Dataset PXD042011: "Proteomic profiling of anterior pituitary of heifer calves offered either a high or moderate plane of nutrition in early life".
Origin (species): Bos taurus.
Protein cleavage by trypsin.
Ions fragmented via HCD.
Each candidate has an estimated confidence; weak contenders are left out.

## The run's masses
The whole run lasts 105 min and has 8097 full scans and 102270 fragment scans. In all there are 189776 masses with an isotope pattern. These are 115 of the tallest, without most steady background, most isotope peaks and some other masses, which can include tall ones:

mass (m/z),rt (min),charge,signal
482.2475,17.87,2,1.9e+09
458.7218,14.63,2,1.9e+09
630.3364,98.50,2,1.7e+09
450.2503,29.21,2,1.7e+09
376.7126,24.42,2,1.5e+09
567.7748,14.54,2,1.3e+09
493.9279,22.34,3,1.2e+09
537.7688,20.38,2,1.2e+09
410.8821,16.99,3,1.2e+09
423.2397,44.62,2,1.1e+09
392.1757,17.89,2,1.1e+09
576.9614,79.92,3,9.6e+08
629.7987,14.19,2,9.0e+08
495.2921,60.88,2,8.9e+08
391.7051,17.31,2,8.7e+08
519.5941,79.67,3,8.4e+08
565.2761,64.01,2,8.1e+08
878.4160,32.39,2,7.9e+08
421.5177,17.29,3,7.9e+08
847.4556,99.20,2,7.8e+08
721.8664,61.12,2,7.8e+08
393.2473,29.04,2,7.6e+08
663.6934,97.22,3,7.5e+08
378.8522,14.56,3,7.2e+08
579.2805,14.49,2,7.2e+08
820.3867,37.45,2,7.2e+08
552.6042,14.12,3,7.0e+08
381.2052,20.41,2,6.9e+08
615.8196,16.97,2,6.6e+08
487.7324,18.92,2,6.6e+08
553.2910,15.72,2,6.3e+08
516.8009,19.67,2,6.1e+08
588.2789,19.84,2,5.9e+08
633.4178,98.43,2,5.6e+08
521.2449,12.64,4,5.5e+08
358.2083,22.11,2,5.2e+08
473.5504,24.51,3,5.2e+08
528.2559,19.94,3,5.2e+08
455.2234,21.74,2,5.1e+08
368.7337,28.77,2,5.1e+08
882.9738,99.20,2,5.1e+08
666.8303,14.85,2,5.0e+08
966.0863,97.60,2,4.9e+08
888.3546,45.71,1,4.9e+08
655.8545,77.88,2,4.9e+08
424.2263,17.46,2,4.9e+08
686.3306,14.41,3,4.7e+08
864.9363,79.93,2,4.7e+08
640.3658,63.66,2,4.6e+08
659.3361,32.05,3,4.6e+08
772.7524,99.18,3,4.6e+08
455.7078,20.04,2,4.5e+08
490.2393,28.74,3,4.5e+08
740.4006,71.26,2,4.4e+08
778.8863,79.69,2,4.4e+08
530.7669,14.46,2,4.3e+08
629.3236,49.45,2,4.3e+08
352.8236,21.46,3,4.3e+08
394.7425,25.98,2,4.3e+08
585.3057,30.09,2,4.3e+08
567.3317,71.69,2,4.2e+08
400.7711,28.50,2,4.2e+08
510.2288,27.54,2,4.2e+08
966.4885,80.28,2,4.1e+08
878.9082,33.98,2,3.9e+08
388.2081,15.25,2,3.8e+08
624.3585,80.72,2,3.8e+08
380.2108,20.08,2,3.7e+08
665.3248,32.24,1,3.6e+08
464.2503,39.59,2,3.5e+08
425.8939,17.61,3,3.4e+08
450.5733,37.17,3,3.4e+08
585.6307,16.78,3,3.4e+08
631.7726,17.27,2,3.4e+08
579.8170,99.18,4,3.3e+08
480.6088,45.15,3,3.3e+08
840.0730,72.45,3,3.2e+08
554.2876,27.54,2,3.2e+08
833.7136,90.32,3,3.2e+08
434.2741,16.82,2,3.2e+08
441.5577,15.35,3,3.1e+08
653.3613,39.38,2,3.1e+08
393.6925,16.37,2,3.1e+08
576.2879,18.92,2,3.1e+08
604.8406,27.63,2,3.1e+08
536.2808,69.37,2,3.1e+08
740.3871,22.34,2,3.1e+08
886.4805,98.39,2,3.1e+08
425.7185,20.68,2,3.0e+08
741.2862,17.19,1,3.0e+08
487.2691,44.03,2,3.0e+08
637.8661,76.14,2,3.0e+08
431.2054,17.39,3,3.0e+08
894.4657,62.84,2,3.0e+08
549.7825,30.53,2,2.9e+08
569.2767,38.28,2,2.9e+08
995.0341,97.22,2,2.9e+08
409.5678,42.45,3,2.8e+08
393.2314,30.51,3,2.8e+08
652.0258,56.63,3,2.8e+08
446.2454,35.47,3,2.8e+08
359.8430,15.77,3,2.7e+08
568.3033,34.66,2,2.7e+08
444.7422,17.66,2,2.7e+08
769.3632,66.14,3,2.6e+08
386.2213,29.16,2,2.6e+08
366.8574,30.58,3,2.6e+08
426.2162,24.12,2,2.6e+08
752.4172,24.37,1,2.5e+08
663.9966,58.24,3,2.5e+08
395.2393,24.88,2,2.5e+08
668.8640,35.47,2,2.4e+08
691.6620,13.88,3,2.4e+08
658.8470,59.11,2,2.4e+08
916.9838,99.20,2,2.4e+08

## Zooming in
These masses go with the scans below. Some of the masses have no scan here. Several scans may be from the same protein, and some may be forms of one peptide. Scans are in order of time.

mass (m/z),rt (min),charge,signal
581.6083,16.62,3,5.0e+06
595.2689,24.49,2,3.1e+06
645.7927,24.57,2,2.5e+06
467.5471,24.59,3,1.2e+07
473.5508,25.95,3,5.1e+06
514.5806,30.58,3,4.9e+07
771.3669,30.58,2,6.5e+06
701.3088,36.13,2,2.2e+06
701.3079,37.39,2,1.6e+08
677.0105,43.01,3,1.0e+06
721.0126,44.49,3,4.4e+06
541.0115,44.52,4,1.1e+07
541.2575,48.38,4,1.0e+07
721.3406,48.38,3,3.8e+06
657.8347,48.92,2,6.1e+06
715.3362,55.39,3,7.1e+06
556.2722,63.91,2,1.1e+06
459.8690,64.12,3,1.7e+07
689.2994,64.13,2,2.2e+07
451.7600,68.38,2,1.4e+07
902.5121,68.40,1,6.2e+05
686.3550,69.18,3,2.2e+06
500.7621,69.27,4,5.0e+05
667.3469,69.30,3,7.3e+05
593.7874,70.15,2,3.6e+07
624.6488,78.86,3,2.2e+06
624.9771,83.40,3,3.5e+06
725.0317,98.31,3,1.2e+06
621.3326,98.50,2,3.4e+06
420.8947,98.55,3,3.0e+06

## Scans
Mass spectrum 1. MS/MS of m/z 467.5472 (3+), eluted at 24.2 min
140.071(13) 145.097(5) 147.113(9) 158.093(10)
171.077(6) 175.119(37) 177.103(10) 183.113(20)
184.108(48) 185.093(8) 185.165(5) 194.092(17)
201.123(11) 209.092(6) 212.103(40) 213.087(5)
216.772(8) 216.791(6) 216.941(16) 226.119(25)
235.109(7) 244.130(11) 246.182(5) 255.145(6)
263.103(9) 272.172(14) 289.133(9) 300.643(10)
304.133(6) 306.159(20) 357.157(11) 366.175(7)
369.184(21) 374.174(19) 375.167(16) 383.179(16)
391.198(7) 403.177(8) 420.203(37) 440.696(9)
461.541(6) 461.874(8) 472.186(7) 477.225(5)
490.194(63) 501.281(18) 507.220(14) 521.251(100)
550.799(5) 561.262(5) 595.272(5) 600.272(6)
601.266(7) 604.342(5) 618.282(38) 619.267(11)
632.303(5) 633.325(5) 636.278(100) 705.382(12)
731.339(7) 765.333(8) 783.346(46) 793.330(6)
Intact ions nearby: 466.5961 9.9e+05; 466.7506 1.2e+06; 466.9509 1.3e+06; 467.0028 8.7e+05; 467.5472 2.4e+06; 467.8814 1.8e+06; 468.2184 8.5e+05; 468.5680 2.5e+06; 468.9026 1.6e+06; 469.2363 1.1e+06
Best match: QT(-18.01)YDKFDTNMR
Confidence: 75%
Also possible: QTYD(-18.01)KFDTNMR, probability 10%; something else, probability 15%
Too few site-determining ions to place the modification firmly.
From: Somatotropin (GH1, P01246)
Fragment ions (best match):
y1-NH3	158.093
y1	175.119
a2	184.108
b2-H2O	194.092
b2	212.103
int FD-CO	235.109
int DK	244.130
int FD	263.103
y2-NH3	289.133
b5-H2O(2+)	300.643
y2	306.159
b3-H2O	357.157
b6-H2O(2+)	374.174
b3	375.167
b6(2+)	383.179
int DKF	391.198
y3-NH3	403.177
y3	420.203
b7(2+)	440.696
precursor-H2O(3+)	461.541
precursor-NH3(3+)	461.874
b4-H2O	472.186
b4	490.194
y4	521.251
y9(2+)	595.272
b5-NH3	601.266
y5	636.278
y6-H2O	765.333
y6	783.346

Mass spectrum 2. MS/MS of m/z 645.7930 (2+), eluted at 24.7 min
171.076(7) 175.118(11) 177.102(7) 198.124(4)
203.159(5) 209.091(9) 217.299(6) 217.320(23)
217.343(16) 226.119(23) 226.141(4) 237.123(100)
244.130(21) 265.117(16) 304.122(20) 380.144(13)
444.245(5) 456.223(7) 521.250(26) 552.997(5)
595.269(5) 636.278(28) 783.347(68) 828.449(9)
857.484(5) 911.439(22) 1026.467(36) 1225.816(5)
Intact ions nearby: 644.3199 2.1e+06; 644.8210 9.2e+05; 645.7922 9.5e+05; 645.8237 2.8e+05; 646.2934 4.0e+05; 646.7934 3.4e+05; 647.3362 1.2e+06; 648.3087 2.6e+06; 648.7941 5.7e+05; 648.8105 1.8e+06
Best match: TYDKFDTNMR
Confidence: 99%
From: Somatotropin (GH1, P01246)
Fragment ions:
y1	175.118
a2	237.123
int DK	244.130
b2	265.117
b3	380.144
y7(2+)	456.223
y4	521.250
y9(2+)	595.269
y5	636.278
y6	783.347
y7	911.439
y8	1026.467

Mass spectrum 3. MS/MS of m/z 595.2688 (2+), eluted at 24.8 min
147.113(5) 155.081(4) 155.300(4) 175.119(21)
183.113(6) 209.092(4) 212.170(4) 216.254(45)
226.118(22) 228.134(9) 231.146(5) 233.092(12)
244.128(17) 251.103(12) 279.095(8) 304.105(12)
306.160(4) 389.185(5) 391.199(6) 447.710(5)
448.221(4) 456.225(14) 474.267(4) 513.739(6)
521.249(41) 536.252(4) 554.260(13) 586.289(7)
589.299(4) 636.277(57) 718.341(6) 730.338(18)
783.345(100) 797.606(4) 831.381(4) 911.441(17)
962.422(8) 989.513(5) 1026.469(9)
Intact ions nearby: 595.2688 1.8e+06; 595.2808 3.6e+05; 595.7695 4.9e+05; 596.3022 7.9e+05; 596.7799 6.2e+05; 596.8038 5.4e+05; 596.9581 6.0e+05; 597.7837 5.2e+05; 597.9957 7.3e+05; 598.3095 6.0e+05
Compared with scan 2, this peptide measures about 101.05 Da lighter. The peaks in common include scan 2's y1, y4, y5, y6, y7, y7(2+) and y8. Shifted by that mass: scan 2's b3 to 279.095 (b2 here).
Best match: YDKFDTNMR
Confidence: 99%
From: Somatotropin (GH1, P01246)
Fragment ions:
y1	175.119
int DK	244.128
a2	251.103
b2	279.095
y2	306.160
b3-H2O	389.185
int DKF	391.199
y7-NH3(2+)	447.710
y7(2+)	456.225
y8(2+)	513.739
y4	521.249
b4-H2O	536.252
b4	554.260
y5	636.277
y6	783.345
y7	911.441
y8	1026.469

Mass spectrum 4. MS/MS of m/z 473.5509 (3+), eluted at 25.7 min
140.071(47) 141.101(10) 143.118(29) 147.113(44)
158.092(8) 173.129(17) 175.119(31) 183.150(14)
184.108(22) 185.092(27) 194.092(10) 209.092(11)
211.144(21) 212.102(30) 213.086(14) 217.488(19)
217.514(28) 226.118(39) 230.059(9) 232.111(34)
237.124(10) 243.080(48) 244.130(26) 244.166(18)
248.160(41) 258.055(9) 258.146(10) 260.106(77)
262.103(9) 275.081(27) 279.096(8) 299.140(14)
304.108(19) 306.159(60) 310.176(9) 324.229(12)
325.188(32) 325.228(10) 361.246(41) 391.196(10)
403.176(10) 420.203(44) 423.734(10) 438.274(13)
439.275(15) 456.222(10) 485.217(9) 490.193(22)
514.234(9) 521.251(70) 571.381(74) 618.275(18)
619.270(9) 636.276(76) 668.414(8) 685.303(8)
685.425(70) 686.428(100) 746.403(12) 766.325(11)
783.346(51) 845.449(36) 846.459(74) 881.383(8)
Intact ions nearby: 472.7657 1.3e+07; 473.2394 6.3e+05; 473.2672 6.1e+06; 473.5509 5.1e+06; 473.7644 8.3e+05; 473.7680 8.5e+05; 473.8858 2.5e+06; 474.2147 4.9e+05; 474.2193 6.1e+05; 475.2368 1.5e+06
Against scan 2, this peptide measures about 128.06 Da heavier. Shared peaks include that scan's y1, y4, y5, y6 and y7(2+).
Best match: QTYDKFDTNMR
Confidence: 99%
From: Somatotropin (GH1, P01246)
Fragment ions:
y1-NH3	158.092
y1	175.119
b2-H2O	212.102
b2-NH3	213.086
y2	306.159
int DKF	391.196
y3-NH3	403.176
y3	420.203
y7(2+)	456.222
b4-H2O	490.193
y4	521.251
b5-NH3	619.270
y5	636.276
y6-NH3	766.325
y6	783.346

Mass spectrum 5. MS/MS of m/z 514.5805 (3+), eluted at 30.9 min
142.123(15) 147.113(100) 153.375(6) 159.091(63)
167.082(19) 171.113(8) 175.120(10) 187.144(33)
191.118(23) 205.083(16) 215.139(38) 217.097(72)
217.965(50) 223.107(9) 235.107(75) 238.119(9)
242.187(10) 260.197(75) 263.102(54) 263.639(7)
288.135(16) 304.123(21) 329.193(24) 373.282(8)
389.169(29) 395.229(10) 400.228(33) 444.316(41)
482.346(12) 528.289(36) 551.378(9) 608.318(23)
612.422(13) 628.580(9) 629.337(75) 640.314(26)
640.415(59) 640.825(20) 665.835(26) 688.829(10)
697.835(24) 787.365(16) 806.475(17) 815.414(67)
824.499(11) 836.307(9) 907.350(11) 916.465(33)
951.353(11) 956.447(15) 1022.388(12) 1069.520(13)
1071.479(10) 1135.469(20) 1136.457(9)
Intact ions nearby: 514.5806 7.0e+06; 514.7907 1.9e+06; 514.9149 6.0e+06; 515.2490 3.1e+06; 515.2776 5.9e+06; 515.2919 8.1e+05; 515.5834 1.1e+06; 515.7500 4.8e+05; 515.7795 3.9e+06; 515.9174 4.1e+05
Best match: FDTNM(+15.99)RSDDALLK
Confidence: 99%
From: Somatotropin (GH1, P01246)
Fragment ions:
y1	147.113
y3(2+)	187.144
a2	235.107
y2-H2O	242.187
y2	260.197
b2	263.102
y3	373.282
y4	444.316
y11-CH4SO(2+)	608.318
y11(2+)	640.314
y12-CH4SO(2+)	665.835
y12-H2O(2+)	688.829
y12(2+)	697.835

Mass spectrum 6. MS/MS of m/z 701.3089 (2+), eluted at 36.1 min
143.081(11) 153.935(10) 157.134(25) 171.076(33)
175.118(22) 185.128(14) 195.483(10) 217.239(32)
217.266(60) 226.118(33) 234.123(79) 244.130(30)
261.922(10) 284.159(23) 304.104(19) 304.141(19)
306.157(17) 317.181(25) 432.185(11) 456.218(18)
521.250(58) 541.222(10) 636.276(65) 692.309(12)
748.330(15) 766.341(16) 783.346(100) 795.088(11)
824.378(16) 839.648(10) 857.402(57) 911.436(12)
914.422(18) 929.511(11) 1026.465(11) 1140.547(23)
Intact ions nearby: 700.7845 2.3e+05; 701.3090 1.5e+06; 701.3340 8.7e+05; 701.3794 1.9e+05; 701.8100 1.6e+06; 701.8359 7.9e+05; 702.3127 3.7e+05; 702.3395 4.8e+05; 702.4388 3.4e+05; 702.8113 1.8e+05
Relative to scan 4, this peptide measures about 17.03 Da lighter. Recurring here: scan 4's y1, y2, y4, y5, y6 and y7(2+).
Best match: (-17.03)-QTYDKFDTNMR
Confidence: 99%
From: Somatotropin (GH1, P01246)
Fragment ions:
y1	175.118
y2	306.157
b7-H2O(2+)	432.185
y7(2+)	456.218
y4	521.250
y5	636.276
precursor-H2O(2+)	692.309
b6-H2O	748.330
b6	766.341
y6	783.346
y7	911.436
y8	1026.465

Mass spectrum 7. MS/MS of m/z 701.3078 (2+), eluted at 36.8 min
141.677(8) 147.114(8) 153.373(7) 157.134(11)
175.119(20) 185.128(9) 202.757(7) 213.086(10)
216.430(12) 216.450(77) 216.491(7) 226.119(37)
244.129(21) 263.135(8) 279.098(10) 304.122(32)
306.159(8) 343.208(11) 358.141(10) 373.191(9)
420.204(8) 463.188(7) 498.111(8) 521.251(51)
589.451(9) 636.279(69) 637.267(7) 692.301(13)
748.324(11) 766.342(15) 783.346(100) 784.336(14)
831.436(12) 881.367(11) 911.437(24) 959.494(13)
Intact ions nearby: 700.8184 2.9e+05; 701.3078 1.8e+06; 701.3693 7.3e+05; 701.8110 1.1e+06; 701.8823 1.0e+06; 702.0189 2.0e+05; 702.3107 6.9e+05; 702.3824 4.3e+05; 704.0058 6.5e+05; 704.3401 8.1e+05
The same precursor as scan 6. The peaks in common include that scan's b6, y1, y2, y4, y5, y6 and y7.
Best match: (-17.03)-QTYDKFDTNMR
Confidence: 99%
From: Somatotropin (GH1, P01246)
Fragment ions:
y1	175.119
b2	213.086
int DK	244.129
int YD	279.098
y2	306.159
b3-H2O	358.141
y3	420.204
y4	521.251
y5	636.279
precursor-H2O(2+)	692.301
b6-H2O	748.324
b6	766.342
y6	783.346
b7	881.367
y7	911.437

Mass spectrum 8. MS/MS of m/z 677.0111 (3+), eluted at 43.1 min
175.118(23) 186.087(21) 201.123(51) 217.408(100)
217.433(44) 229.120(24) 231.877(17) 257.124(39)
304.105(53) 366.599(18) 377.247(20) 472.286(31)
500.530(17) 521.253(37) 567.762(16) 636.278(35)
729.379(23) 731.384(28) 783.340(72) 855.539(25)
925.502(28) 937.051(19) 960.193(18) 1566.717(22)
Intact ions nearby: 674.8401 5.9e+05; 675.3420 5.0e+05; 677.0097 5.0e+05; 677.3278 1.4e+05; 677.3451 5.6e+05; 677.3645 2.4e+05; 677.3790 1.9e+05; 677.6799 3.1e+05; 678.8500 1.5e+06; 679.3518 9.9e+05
Relative to scan 4, the neutral mass is about 610.38 Da heavier. The peaks in common include scan 4's y1, y4, y5 and y6.
Best match: AGQILKQTYDKFDTNMR
Confidence: 90%
From: Somatotropin (GH1, P01246)
Fragment ions:
y1	175.118
b3	257.124
y4	521.253
y5	636.278
y6	783.340

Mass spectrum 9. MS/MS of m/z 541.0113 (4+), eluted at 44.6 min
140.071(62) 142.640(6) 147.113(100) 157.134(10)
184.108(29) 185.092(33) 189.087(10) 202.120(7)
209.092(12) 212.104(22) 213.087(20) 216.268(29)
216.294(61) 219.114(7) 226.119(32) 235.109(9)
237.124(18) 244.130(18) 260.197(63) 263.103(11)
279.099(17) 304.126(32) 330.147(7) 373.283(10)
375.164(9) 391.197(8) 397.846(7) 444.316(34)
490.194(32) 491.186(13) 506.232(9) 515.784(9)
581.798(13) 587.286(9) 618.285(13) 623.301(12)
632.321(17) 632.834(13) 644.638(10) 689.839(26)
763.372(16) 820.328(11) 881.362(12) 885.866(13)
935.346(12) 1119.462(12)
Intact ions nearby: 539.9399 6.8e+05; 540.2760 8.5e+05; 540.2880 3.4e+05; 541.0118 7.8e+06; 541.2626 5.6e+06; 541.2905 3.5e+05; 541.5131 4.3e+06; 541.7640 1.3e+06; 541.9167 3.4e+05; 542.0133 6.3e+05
Relative to scan 5, the neutral mass is about 619.30 Da heavier. Shared peaks include scan 5's y1, y2, y3 and y4.
Best match: QTYDKFDTNMRSDDALLK
Confidence: 99%
From: Somatotropin (GH1, P01246)
Fragment ions:
y1	147.113
a2	202.120
b2-H2O	212.104
b2-NH3	213.087
int FD-CO	235.109
int DK	244.130
y2	260.197
int FD	263.103
int YD	279.099
y3	373.283
b3-H2O	375.164
int DKF	391.197
y4	444.316
b4-H2O	490.194
b4-NH3	491.186
y10(2+)	581.798
b5-H2O	618.285
y11(2+)	632.321
y16(3+)	644.638
y12(2+)	689.839
y13(2+)	763.372
b7-NH3	881.362
b15-H2O(2+)	885.866

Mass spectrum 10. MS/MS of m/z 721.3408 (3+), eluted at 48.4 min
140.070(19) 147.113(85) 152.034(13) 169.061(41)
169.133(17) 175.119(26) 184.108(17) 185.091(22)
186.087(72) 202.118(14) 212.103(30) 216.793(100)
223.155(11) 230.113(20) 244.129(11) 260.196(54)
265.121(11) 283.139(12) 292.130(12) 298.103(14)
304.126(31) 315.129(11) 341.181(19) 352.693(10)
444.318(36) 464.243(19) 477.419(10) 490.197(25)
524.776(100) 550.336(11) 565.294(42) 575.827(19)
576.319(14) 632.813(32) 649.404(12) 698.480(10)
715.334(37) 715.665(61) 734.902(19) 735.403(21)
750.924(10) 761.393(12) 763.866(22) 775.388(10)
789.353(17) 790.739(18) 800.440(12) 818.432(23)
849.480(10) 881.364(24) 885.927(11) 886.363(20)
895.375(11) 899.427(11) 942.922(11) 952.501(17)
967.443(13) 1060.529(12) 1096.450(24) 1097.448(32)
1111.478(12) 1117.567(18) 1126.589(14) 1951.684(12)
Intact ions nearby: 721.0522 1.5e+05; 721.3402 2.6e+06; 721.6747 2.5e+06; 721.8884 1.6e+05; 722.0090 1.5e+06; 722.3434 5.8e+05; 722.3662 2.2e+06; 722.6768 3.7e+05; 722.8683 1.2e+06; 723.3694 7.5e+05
Compared with scan 9, this peptide measures about 0.98 Da heavier. The peaks in common include that scan's y1, y2 and y4. Shifted by that mass, divided by the ion's charge: that scan's y11(2+) to 632.813, y13(2+) to 763.866.
Best match: QTYDKFDTN(+0.98)MRSDDALLK
Confidence: 99%
From: Somatotropin (GH1, P01246)
Fragment ions:
y1	147.113
a2	202.118
b2-H2O	212.103
b2	230.113
int DK	244.129
y2	260.196
y4	444.318
b4-H2O	490.197
y9(2+)	524.776
y11(2+)	632.813
precursor-H2O(3+)	715.334
precursor-NH3(3+)	715.665
y13(2+)	763.866
b7-NH3	881.364
b15-H2O(2+)	886.363
b15(2+)	895.375
b9-H2O	1096.450
b9-NH3	1097.448

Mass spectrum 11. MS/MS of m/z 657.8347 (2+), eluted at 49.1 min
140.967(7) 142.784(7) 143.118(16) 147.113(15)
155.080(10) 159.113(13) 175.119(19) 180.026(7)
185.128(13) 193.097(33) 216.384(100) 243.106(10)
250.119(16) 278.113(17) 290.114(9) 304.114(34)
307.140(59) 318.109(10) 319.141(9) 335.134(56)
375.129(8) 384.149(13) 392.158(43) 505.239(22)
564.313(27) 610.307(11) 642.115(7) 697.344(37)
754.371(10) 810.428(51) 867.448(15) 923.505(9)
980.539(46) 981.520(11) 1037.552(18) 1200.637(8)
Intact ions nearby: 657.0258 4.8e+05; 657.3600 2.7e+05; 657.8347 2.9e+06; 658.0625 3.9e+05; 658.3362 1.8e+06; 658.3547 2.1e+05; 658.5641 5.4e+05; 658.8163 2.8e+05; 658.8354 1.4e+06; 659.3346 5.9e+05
Best match: (+57.02)-NYGLLSC(+57.02)FRK
Confidence: 50%
Also possible: something else, probability 50%
From: Somatotropin (GH1, P01246), if the peptide is right
Fragment ions:
y1	147.113
a2	307.140
b2-NH3	318.109
b2	335.134
b3-NH3	375.129
b3	392.158
b4	505.239
y4	610.307
y5	697.344
y6	810.428
y7	923.505
y8	980.539

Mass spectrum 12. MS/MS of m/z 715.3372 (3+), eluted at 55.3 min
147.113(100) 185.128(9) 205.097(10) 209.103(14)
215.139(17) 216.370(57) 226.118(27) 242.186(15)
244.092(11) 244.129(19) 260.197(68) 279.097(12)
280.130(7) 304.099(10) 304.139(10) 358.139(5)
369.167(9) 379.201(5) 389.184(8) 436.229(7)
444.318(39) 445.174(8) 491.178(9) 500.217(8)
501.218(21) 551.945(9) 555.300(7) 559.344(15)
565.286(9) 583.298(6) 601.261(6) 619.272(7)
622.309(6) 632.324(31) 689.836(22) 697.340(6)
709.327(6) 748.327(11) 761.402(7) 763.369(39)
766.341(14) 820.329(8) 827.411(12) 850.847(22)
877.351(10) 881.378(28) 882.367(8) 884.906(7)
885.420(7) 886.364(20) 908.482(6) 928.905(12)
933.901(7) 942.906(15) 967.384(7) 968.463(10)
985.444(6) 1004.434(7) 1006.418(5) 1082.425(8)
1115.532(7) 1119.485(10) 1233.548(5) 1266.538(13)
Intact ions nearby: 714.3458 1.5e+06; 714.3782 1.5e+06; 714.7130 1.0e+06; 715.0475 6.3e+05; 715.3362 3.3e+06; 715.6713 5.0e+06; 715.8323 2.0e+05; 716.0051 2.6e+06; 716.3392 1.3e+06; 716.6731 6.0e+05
Compared with scan 9, this peptide measures about 17.03 Da lighter. Recurring here: scan 9's y1, y2, y4, y11(2+), y12(2+) and y13(2+).
Best match: (-17.03)-QTYDKFDTNMRSDDALLK
Confidence: 99%
From: Somatotropin (GH1, P01246)
Fragment ions:
y1	147.113
int AL	185.128
y2-H2O	242.186
int DK	244.129
y2	260.197
int YD	279.097
b3-H2O	358.139
y4	444.318
b4	491.178
y5	559.344
b5-H2O	601.261
b5	619.272
y11(2+)	632.324
y12(2+)	689.836
precursor-H2O(3+)	709.327
b6-H2O	748.327
y7	761.402
y13(2+)	763.369
b6	766.341
y14(2+)	827.411
b14(2+)	850.847
b15(2+)	886.364
b16-H2O(2+)	933.901
b16(2+)	942.906

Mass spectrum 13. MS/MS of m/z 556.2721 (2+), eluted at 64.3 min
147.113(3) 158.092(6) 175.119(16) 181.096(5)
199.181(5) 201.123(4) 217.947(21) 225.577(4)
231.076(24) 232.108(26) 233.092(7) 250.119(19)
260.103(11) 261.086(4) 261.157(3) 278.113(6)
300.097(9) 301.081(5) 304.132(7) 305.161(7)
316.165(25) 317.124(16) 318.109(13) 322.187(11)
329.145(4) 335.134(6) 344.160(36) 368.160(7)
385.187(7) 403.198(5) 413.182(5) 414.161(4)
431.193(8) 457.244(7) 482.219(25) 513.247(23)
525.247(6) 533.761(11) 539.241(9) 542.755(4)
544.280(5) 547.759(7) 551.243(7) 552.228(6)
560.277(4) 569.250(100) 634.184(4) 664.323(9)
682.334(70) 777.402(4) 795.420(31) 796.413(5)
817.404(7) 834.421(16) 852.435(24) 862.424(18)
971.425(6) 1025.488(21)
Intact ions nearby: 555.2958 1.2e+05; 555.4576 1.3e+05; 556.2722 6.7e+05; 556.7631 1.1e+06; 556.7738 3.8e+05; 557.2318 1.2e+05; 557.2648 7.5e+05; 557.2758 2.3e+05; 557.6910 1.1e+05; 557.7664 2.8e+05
Best match: unidentified

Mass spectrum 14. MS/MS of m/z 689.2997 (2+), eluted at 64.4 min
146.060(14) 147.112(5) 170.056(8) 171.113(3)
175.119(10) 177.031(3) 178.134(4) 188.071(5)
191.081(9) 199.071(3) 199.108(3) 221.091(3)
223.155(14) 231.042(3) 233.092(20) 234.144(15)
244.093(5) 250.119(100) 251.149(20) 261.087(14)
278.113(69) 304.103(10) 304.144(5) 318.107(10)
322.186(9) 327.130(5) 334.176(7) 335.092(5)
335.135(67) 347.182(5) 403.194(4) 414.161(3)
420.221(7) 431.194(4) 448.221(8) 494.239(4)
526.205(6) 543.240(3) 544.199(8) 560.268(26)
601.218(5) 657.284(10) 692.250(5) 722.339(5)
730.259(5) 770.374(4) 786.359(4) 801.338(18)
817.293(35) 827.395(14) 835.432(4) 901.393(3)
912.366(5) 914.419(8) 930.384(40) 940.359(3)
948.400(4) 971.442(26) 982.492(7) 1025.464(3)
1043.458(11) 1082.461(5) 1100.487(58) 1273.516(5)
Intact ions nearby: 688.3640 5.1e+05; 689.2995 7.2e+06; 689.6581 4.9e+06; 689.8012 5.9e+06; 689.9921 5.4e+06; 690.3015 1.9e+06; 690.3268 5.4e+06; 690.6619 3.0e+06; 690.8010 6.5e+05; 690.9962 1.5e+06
Best match: NYGLLSC(+305.07)FR
Confidence: 90%
From: Somatotropin (GH1, P01246)
Fragment ions:
int GL	171.113
y1	175.119
int YG	221.091
a2	250.119
b2-NH3	261.087
b2	278.113
b3-NH3	318.107
y2	322.186
int YGL	334.176
b3	335.135
a4	420.221
b4-NH3	431.194
b4	448.221
y3	730.259
y4	817.293
y5-H2O	912.366
y5	930.384
y6-H2O	1025.464
y6	1043.458
y7-H2O	1082.461
y7	1100.487

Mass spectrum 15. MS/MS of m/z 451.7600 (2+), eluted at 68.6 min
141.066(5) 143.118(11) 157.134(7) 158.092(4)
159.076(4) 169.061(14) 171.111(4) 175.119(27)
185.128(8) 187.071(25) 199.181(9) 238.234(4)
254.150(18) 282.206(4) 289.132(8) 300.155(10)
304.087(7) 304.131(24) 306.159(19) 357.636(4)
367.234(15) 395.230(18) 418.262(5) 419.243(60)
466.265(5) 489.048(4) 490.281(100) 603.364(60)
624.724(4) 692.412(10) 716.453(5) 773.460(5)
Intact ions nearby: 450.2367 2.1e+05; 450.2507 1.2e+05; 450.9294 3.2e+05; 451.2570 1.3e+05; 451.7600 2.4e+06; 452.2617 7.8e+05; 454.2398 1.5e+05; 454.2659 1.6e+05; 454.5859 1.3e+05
Best match: EGILALMR
Confidence: 99%
From: Somatotropin (GH1, P01246)
Fragment ions:
int GI-CO	143.118
int LA-CO	157.134
y1-NH3	158.092
a2	159.076
b2-H2O	169.061
int GI	171.111
y1	175.119
int LA	185.128
b2	187.071
y2-NH3	289.132
b3	300.155
y2	306.159
b4-H2O	395.230
y3	419.243
b5-H2O	466.265
y4	490.281
y5	603.364
y6	716.453

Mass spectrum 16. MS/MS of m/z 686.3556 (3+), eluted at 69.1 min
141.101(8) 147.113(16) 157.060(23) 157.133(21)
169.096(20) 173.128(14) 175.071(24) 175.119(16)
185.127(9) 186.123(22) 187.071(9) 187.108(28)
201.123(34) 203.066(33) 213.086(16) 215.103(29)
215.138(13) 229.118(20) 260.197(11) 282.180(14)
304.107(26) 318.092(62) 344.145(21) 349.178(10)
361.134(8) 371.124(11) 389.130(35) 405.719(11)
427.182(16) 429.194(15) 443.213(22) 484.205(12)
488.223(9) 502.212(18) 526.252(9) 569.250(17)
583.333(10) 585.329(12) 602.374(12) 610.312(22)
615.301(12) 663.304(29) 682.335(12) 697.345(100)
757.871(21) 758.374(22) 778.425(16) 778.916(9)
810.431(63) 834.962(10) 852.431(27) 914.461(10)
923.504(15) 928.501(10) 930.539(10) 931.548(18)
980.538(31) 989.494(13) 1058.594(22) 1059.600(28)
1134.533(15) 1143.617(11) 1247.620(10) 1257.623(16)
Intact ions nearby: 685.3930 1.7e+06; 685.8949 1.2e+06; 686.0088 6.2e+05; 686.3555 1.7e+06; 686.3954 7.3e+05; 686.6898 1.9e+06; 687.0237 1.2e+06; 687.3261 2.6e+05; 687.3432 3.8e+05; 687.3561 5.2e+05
Best match: SDDALLK(+57.02)NYGLLSC(+57.02)FRK
Confidence: 75%
Also possible: something else, probability 25%
From: Somatotropin (GH1, P01246), if the peptide is right
Fragment ions:
y1	147.113
int AL-CO	157.133
int LS-CO	173.128
a2	175.071
int AL	185.127
int DA	187.071
int LS	201.123
b2	203.066
b3	318.092
y5(2+)	349.178
a4	361.134
b4-H2O	371.124
b4	389.130
y6(2+)	405.719
b5-H2O	484.205
b5	502.212
y4	610.312
b6	615.301
y5	697.345
y12(2+)	778.425
y6	810.431
y13(2+)	834.962
b8	914.461
y7	923.504
y8	980.538
b10	1134.533
y9	1143.617
b11	1247.620
y10	1257.623

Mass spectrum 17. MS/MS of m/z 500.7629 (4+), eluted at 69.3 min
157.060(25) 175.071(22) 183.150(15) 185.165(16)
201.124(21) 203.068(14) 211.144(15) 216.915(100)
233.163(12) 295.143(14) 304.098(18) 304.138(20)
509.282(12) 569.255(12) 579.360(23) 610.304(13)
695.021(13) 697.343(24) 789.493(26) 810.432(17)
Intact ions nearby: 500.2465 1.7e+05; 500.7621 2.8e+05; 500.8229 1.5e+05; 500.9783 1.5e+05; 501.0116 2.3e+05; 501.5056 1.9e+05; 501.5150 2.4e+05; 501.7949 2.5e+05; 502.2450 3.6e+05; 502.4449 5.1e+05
Best match: SDDALLKNYGLLSC(+57.02)FRK
Confidence: 90%
From: Somatotropin (GH1, P01246)
Fragment ions:
a2	175.071
b2	203.068
y4	610.304
y5	697.343
y6	810.432

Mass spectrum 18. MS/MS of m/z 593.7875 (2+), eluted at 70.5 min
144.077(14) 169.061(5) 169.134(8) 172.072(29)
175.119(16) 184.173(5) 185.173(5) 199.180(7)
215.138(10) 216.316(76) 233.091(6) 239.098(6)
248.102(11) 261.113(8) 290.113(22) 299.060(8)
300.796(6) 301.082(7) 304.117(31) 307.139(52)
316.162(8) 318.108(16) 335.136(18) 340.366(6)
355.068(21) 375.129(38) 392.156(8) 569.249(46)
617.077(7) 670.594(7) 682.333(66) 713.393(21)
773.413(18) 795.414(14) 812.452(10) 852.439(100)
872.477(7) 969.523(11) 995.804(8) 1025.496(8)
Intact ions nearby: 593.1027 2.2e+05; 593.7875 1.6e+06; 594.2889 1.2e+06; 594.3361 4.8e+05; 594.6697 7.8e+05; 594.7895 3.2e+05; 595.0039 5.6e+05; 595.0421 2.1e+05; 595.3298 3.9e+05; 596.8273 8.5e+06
Best match: (+57.02)-NYGLLSC(+57.02)FR
Confidence: 70%
Also possible: something else, probability 30%
From: Somatotropin (GH1, P01246), if the peptide is right
Fragment ions:
a1	144.077
b1	172.072
y1	175.119
a2	307.139
b2-NH3	318.108
b2	335.136
b3-NH3	375.129
b3	392.156
y4	569.249
y5	682.333
y6	795.414
y7	852.439

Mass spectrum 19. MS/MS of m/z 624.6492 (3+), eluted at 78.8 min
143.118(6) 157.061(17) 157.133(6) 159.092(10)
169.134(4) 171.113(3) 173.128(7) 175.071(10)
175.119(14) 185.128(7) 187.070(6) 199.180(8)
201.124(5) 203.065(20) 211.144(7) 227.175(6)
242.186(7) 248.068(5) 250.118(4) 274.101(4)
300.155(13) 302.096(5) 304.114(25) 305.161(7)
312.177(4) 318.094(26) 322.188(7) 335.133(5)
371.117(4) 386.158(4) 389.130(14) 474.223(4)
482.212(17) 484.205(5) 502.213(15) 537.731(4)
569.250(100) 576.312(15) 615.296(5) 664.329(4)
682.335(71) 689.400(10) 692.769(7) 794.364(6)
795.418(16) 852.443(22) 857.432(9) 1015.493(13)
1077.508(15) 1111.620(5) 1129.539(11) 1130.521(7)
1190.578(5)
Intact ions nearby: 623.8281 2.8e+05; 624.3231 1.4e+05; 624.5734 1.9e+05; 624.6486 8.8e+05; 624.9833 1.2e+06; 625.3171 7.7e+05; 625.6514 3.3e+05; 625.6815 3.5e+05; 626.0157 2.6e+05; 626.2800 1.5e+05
Relative to scan 17, this peptide measures about 128.10 Da lighter. Shared peaks include that scan's b2. Moved by the same mass: that scan's y4 to 482.212 (y3 here), y5 to 569.250 (y4 here), y6 to 682.335 (y5 here).
Best match: SDDALLKNYGLLSC(+57.02)FR
Confidence: 99%
From: Somatotropin (GH1, P01246)
Fragment ions:
int GL-CO	143.118
int AL-CO	157.133
int GL	171.113
int LS-CO	173.128
a2	175.071
y1	175.119
int AL	185.128
int DA	187.070
int LL-CO	199.180
int LS	201.124
b2	203.065
int LL	227.175
int LK	242.186
int SC(+57.02)	248.068
int DAL	300.155
int DDA	302.096
y2-NH3	305.161
b3	318.094
y2	322.188
int NYG	335.133
b4-H2O	371.117
b4	389.130
y3	482.212
b5-H2O	484.205
b5	502.213
y4	569.250
b6	615.296
y5-H2O	664.329
y5	682.335
y6	795.418
y7	852.443
b8	857.432
y8	1015.493
b10	1077.508
y9	1129.539

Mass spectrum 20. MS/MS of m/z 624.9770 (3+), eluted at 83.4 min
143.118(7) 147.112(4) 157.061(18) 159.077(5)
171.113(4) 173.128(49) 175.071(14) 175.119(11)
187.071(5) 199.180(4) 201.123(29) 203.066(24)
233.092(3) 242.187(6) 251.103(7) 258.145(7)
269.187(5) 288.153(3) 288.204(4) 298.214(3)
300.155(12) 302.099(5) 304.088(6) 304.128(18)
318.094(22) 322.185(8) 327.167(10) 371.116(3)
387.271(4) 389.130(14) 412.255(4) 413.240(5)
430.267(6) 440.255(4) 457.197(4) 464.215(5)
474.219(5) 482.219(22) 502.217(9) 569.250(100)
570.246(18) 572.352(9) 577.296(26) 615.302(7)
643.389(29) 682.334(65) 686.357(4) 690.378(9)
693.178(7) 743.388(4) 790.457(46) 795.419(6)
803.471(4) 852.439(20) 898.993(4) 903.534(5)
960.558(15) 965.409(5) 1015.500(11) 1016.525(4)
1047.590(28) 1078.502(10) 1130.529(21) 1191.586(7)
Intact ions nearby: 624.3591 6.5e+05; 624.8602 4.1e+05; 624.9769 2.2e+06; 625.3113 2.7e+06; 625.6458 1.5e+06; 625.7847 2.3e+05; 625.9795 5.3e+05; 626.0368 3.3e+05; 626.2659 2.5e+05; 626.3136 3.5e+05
Against scan 19, this peptide measures about 0.98 Da heavier. Recurring here: that scan's y1, y2, y3, y4, y5, y6, y7 and y8. Moved by the same mass: that scan's b10 to 1078.502, y9 to 1130.529.
Best match: SDDALLKN(+0.98)YGLLSC(+57.02)FR
Confidence: 99%
From: Somatotropin (GH1, P01246)
Fragment ions:
int GL-CO	143.118
int DA-CO	159.077
int GL	171.113
int LS-CO	173.128
a2	175.071
y1	175.119
int DA	187.071
int LS	201.123
b2	203.066
int LK	242.187
int ALL	298.214
int DAL	300.155
int DDA	302.099
b3	318.094
y2	322.185
b4-H2O	371.116
b4	389.130
int DALL	413.240
int KN(+0.98)YG	464.215
a5	474.219
y3	482.219
b5	502.217
y4	569.250
b6	615.302
y5	682.334
y11(2+)	686.357
b7	743.388
y6	795.419
y7	852.439
y8	1015.500
b10	1078.502
y9	1130.529
b11	1191.586

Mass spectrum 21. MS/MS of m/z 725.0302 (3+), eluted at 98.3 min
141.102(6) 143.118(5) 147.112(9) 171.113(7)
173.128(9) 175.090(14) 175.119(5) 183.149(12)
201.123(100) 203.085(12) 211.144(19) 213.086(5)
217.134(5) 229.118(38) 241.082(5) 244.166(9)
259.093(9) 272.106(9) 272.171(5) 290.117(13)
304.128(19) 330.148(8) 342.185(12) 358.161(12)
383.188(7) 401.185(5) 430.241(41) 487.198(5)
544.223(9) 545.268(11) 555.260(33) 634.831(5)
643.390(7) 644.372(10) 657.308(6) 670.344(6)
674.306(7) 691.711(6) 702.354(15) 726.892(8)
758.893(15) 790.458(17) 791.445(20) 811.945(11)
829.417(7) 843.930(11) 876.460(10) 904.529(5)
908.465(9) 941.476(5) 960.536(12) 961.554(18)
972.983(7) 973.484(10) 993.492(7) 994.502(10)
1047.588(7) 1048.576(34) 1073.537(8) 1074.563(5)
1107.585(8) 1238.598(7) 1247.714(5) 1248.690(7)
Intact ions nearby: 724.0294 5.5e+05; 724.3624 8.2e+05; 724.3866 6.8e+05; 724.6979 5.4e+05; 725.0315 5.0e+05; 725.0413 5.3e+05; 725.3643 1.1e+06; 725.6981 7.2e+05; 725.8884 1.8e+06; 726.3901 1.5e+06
Best match: DLEEGILALM(+15.99)RELEDGTPR
Confidence: 99%
From: Somatotropin (GH1, P01246)
Fragment ions:
y1	175.119
a2	201.123
b2	229.118
y2	272.171
b3	358.161
y4	430.241
b4	487.198
b5	544.223
y5	545.268
b6	657.308
y6	674.306
y12(2+)	702.354
y13-CH4SO(2+)	726.892
y13(2+)	758.893
y16(2+)	908.465
y17(2+)	972.983
y17(2+)+i	973.484

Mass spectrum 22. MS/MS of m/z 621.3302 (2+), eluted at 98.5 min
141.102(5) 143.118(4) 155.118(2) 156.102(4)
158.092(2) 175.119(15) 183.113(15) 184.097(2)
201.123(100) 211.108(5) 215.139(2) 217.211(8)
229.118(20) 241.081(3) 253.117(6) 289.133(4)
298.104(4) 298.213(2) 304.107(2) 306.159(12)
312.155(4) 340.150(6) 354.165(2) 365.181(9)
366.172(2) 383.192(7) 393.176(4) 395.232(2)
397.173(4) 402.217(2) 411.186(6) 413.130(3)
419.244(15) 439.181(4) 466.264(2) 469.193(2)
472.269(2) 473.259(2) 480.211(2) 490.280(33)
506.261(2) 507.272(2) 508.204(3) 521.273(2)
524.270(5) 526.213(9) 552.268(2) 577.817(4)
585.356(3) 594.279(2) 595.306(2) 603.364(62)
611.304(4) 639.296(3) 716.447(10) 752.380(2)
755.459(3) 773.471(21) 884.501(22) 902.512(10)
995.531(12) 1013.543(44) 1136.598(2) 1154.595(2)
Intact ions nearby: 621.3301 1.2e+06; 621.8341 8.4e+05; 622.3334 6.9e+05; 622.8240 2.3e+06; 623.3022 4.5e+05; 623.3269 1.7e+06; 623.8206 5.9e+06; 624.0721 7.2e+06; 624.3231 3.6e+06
Against scan 15, this peptide measures about 339.14 Da heavier. Shared peaks include scan 15's y1, y2, y3, y4, y5 and y6. Moved by the same mass: scan 15's b2 to 526.213 (b5 here), b3 to 639.296 (b6 here).
Best match: DLE(-18.01)EGILALMR
Confidence: 85%
Also possible: something else, probability 15%
From: Somatotropin (GH1, P01246)
Fragment ions:
y1-NH3	158.092
y1	175.119
a2	201.123
b2-H2O	211.108
b2	229.118
int E(-18.01)E	241.081
y2-NH3	289.133
int E(-18.01)EG	298.104
int ILA	298.213
y2	306.159
a3	312.155
b3	340.150
int LE(-18.01)E	354.165
y3-NH3	402.217
int LE(-18.01)EG	411.186
y3	419.244
b4	469.193
y4-H2O	472.269
y4	490.280
y9(2+)	507.272
b5-H2O	508.204
b5	526.213
y5	603.364
a6	611.304
b6	639.296
y6	716.447
b7	752.380
y7	773.471
y8-H2O	884.501
y8	902.512
y9-H2O	995.531
y9	1013.543

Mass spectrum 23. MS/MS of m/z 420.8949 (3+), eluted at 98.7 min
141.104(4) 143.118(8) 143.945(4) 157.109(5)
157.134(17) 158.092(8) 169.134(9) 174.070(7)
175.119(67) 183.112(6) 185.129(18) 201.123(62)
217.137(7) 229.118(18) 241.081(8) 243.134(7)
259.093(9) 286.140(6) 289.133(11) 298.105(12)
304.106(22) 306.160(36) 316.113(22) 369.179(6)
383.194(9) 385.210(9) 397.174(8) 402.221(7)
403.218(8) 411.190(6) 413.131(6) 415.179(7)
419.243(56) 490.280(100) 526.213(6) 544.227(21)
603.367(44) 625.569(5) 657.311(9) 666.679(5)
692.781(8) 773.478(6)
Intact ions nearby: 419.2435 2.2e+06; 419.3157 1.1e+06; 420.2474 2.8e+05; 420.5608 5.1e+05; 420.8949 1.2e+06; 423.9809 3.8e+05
Best match: DLEEGILALMR at M+1
Confidence: 99%
From: Somatotropin (GH1, P01246)
Fragment ions:
y1-H2O	157.109
int LA-CO	157.134
y1-NH3	158.092
y1	175.119
int LA	185.129
a2	201.123
b2	229.118
int EE-H2O	241.081
int LE	243.134
int EE	259.093
y2-NH3	289.133
int EEG-H2O	298.105
y2	306.160
int EEG	316.113
y3-NH3	402.221
y3	419.243
y4	490.280
b5-H2O	526.213
b5	544.227
y5	603.367
b6	657.311
y7	773.478

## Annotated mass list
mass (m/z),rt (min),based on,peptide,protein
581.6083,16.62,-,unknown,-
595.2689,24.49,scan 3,YDKFDTNMR,GH1
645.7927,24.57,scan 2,TYDKFDTNMR,GH1
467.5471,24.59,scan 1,QT(-18.01)YDKFDTNMR (site uncertain),GH1
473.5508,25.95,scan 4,QTYDKFDTNMR,GH1
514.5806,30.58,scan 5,FDTNM(+15.99)RSDDALLK,GH1
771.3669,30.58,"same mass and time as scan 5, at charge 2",FDTNM(+15.99)RSDDALLK,GH1
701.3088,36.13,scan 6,(-17.03)-QTYDKFDTNMR,GH1
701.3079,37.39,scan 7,(-17.03)-QTYDKFDTNMR,GH1
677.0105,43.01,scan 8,AGQILKQTYDKFDTNMR,GH1
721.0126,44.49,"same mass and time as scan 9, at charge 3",QTYDKFDTNMRSDDALLK,GH1
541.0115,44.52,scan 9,QTYDKFDTNMRSDDALLK,GH1
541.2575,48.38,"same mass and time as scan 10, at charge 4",QTYDKFDTN(+0.98)MRSDDALLK,GH1
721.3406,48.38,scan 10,QTYDKFDTN(+0.98)MRSDDALLK,GH1
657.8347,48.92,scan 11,(+57.02)-NYGLLSC(+57.02)FRK (only a guess),"GH1, if the peptide is right"
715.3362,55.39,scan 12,(-17.03)-QTYDKFDTNMRSDDALLK,GH1
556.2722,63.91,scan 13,unknown,-
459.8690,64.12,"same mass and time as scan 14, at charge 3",NYGLLSC(+305.07)FR,GH1
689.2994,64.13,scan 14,NYGLLSC(+305.07)FR,GH1
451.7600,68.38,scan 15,EGILALMR,GH1
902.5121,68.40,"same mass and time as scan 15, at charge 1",EGILALMR,GH1
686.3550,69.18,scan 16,SDDALLK(+57.02)NYGLLSC(+57.02)FRK (uncertain),"GH1, if the peptide is right"
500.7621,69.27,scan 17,SDDALLKNYGLLSC(+57.02)FRK,GH1
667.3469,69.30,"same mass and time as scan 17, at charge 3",SDDALLKNYGLLSC(+57.02)FRK,GH1
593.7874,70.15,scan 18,(+57.02)-NYGLLSC(+57.02)FR (uncertain),"GH1, if the peptide is right"
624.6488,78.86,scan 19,SDDALLKNYGLLSC(+57.02)FR,GH1
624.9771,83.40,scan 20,SDDALLKN(+0.98)YGLLSC(+57.02)FR,GH1
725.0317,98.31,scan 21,DLEEGILALM(+15.99)RELEDGTPR,GH1
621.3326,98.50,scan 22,DLE(-18.01)EGILALMR,GH1
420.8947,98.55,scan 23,DLEEGILALMR at M+1,GH1

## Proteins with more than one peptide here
- Scans 1, 2, 3, 4, 5, 6, 7, 8, 9, 10, 12, 14, 15, 17, 19, 20, 21, 22 and 23: 12 peptides of Somatotropin (GH1, P01246). These scans cover residues 141-193 of its 217 residues. Scans 11, 16 and 18 may belong here too.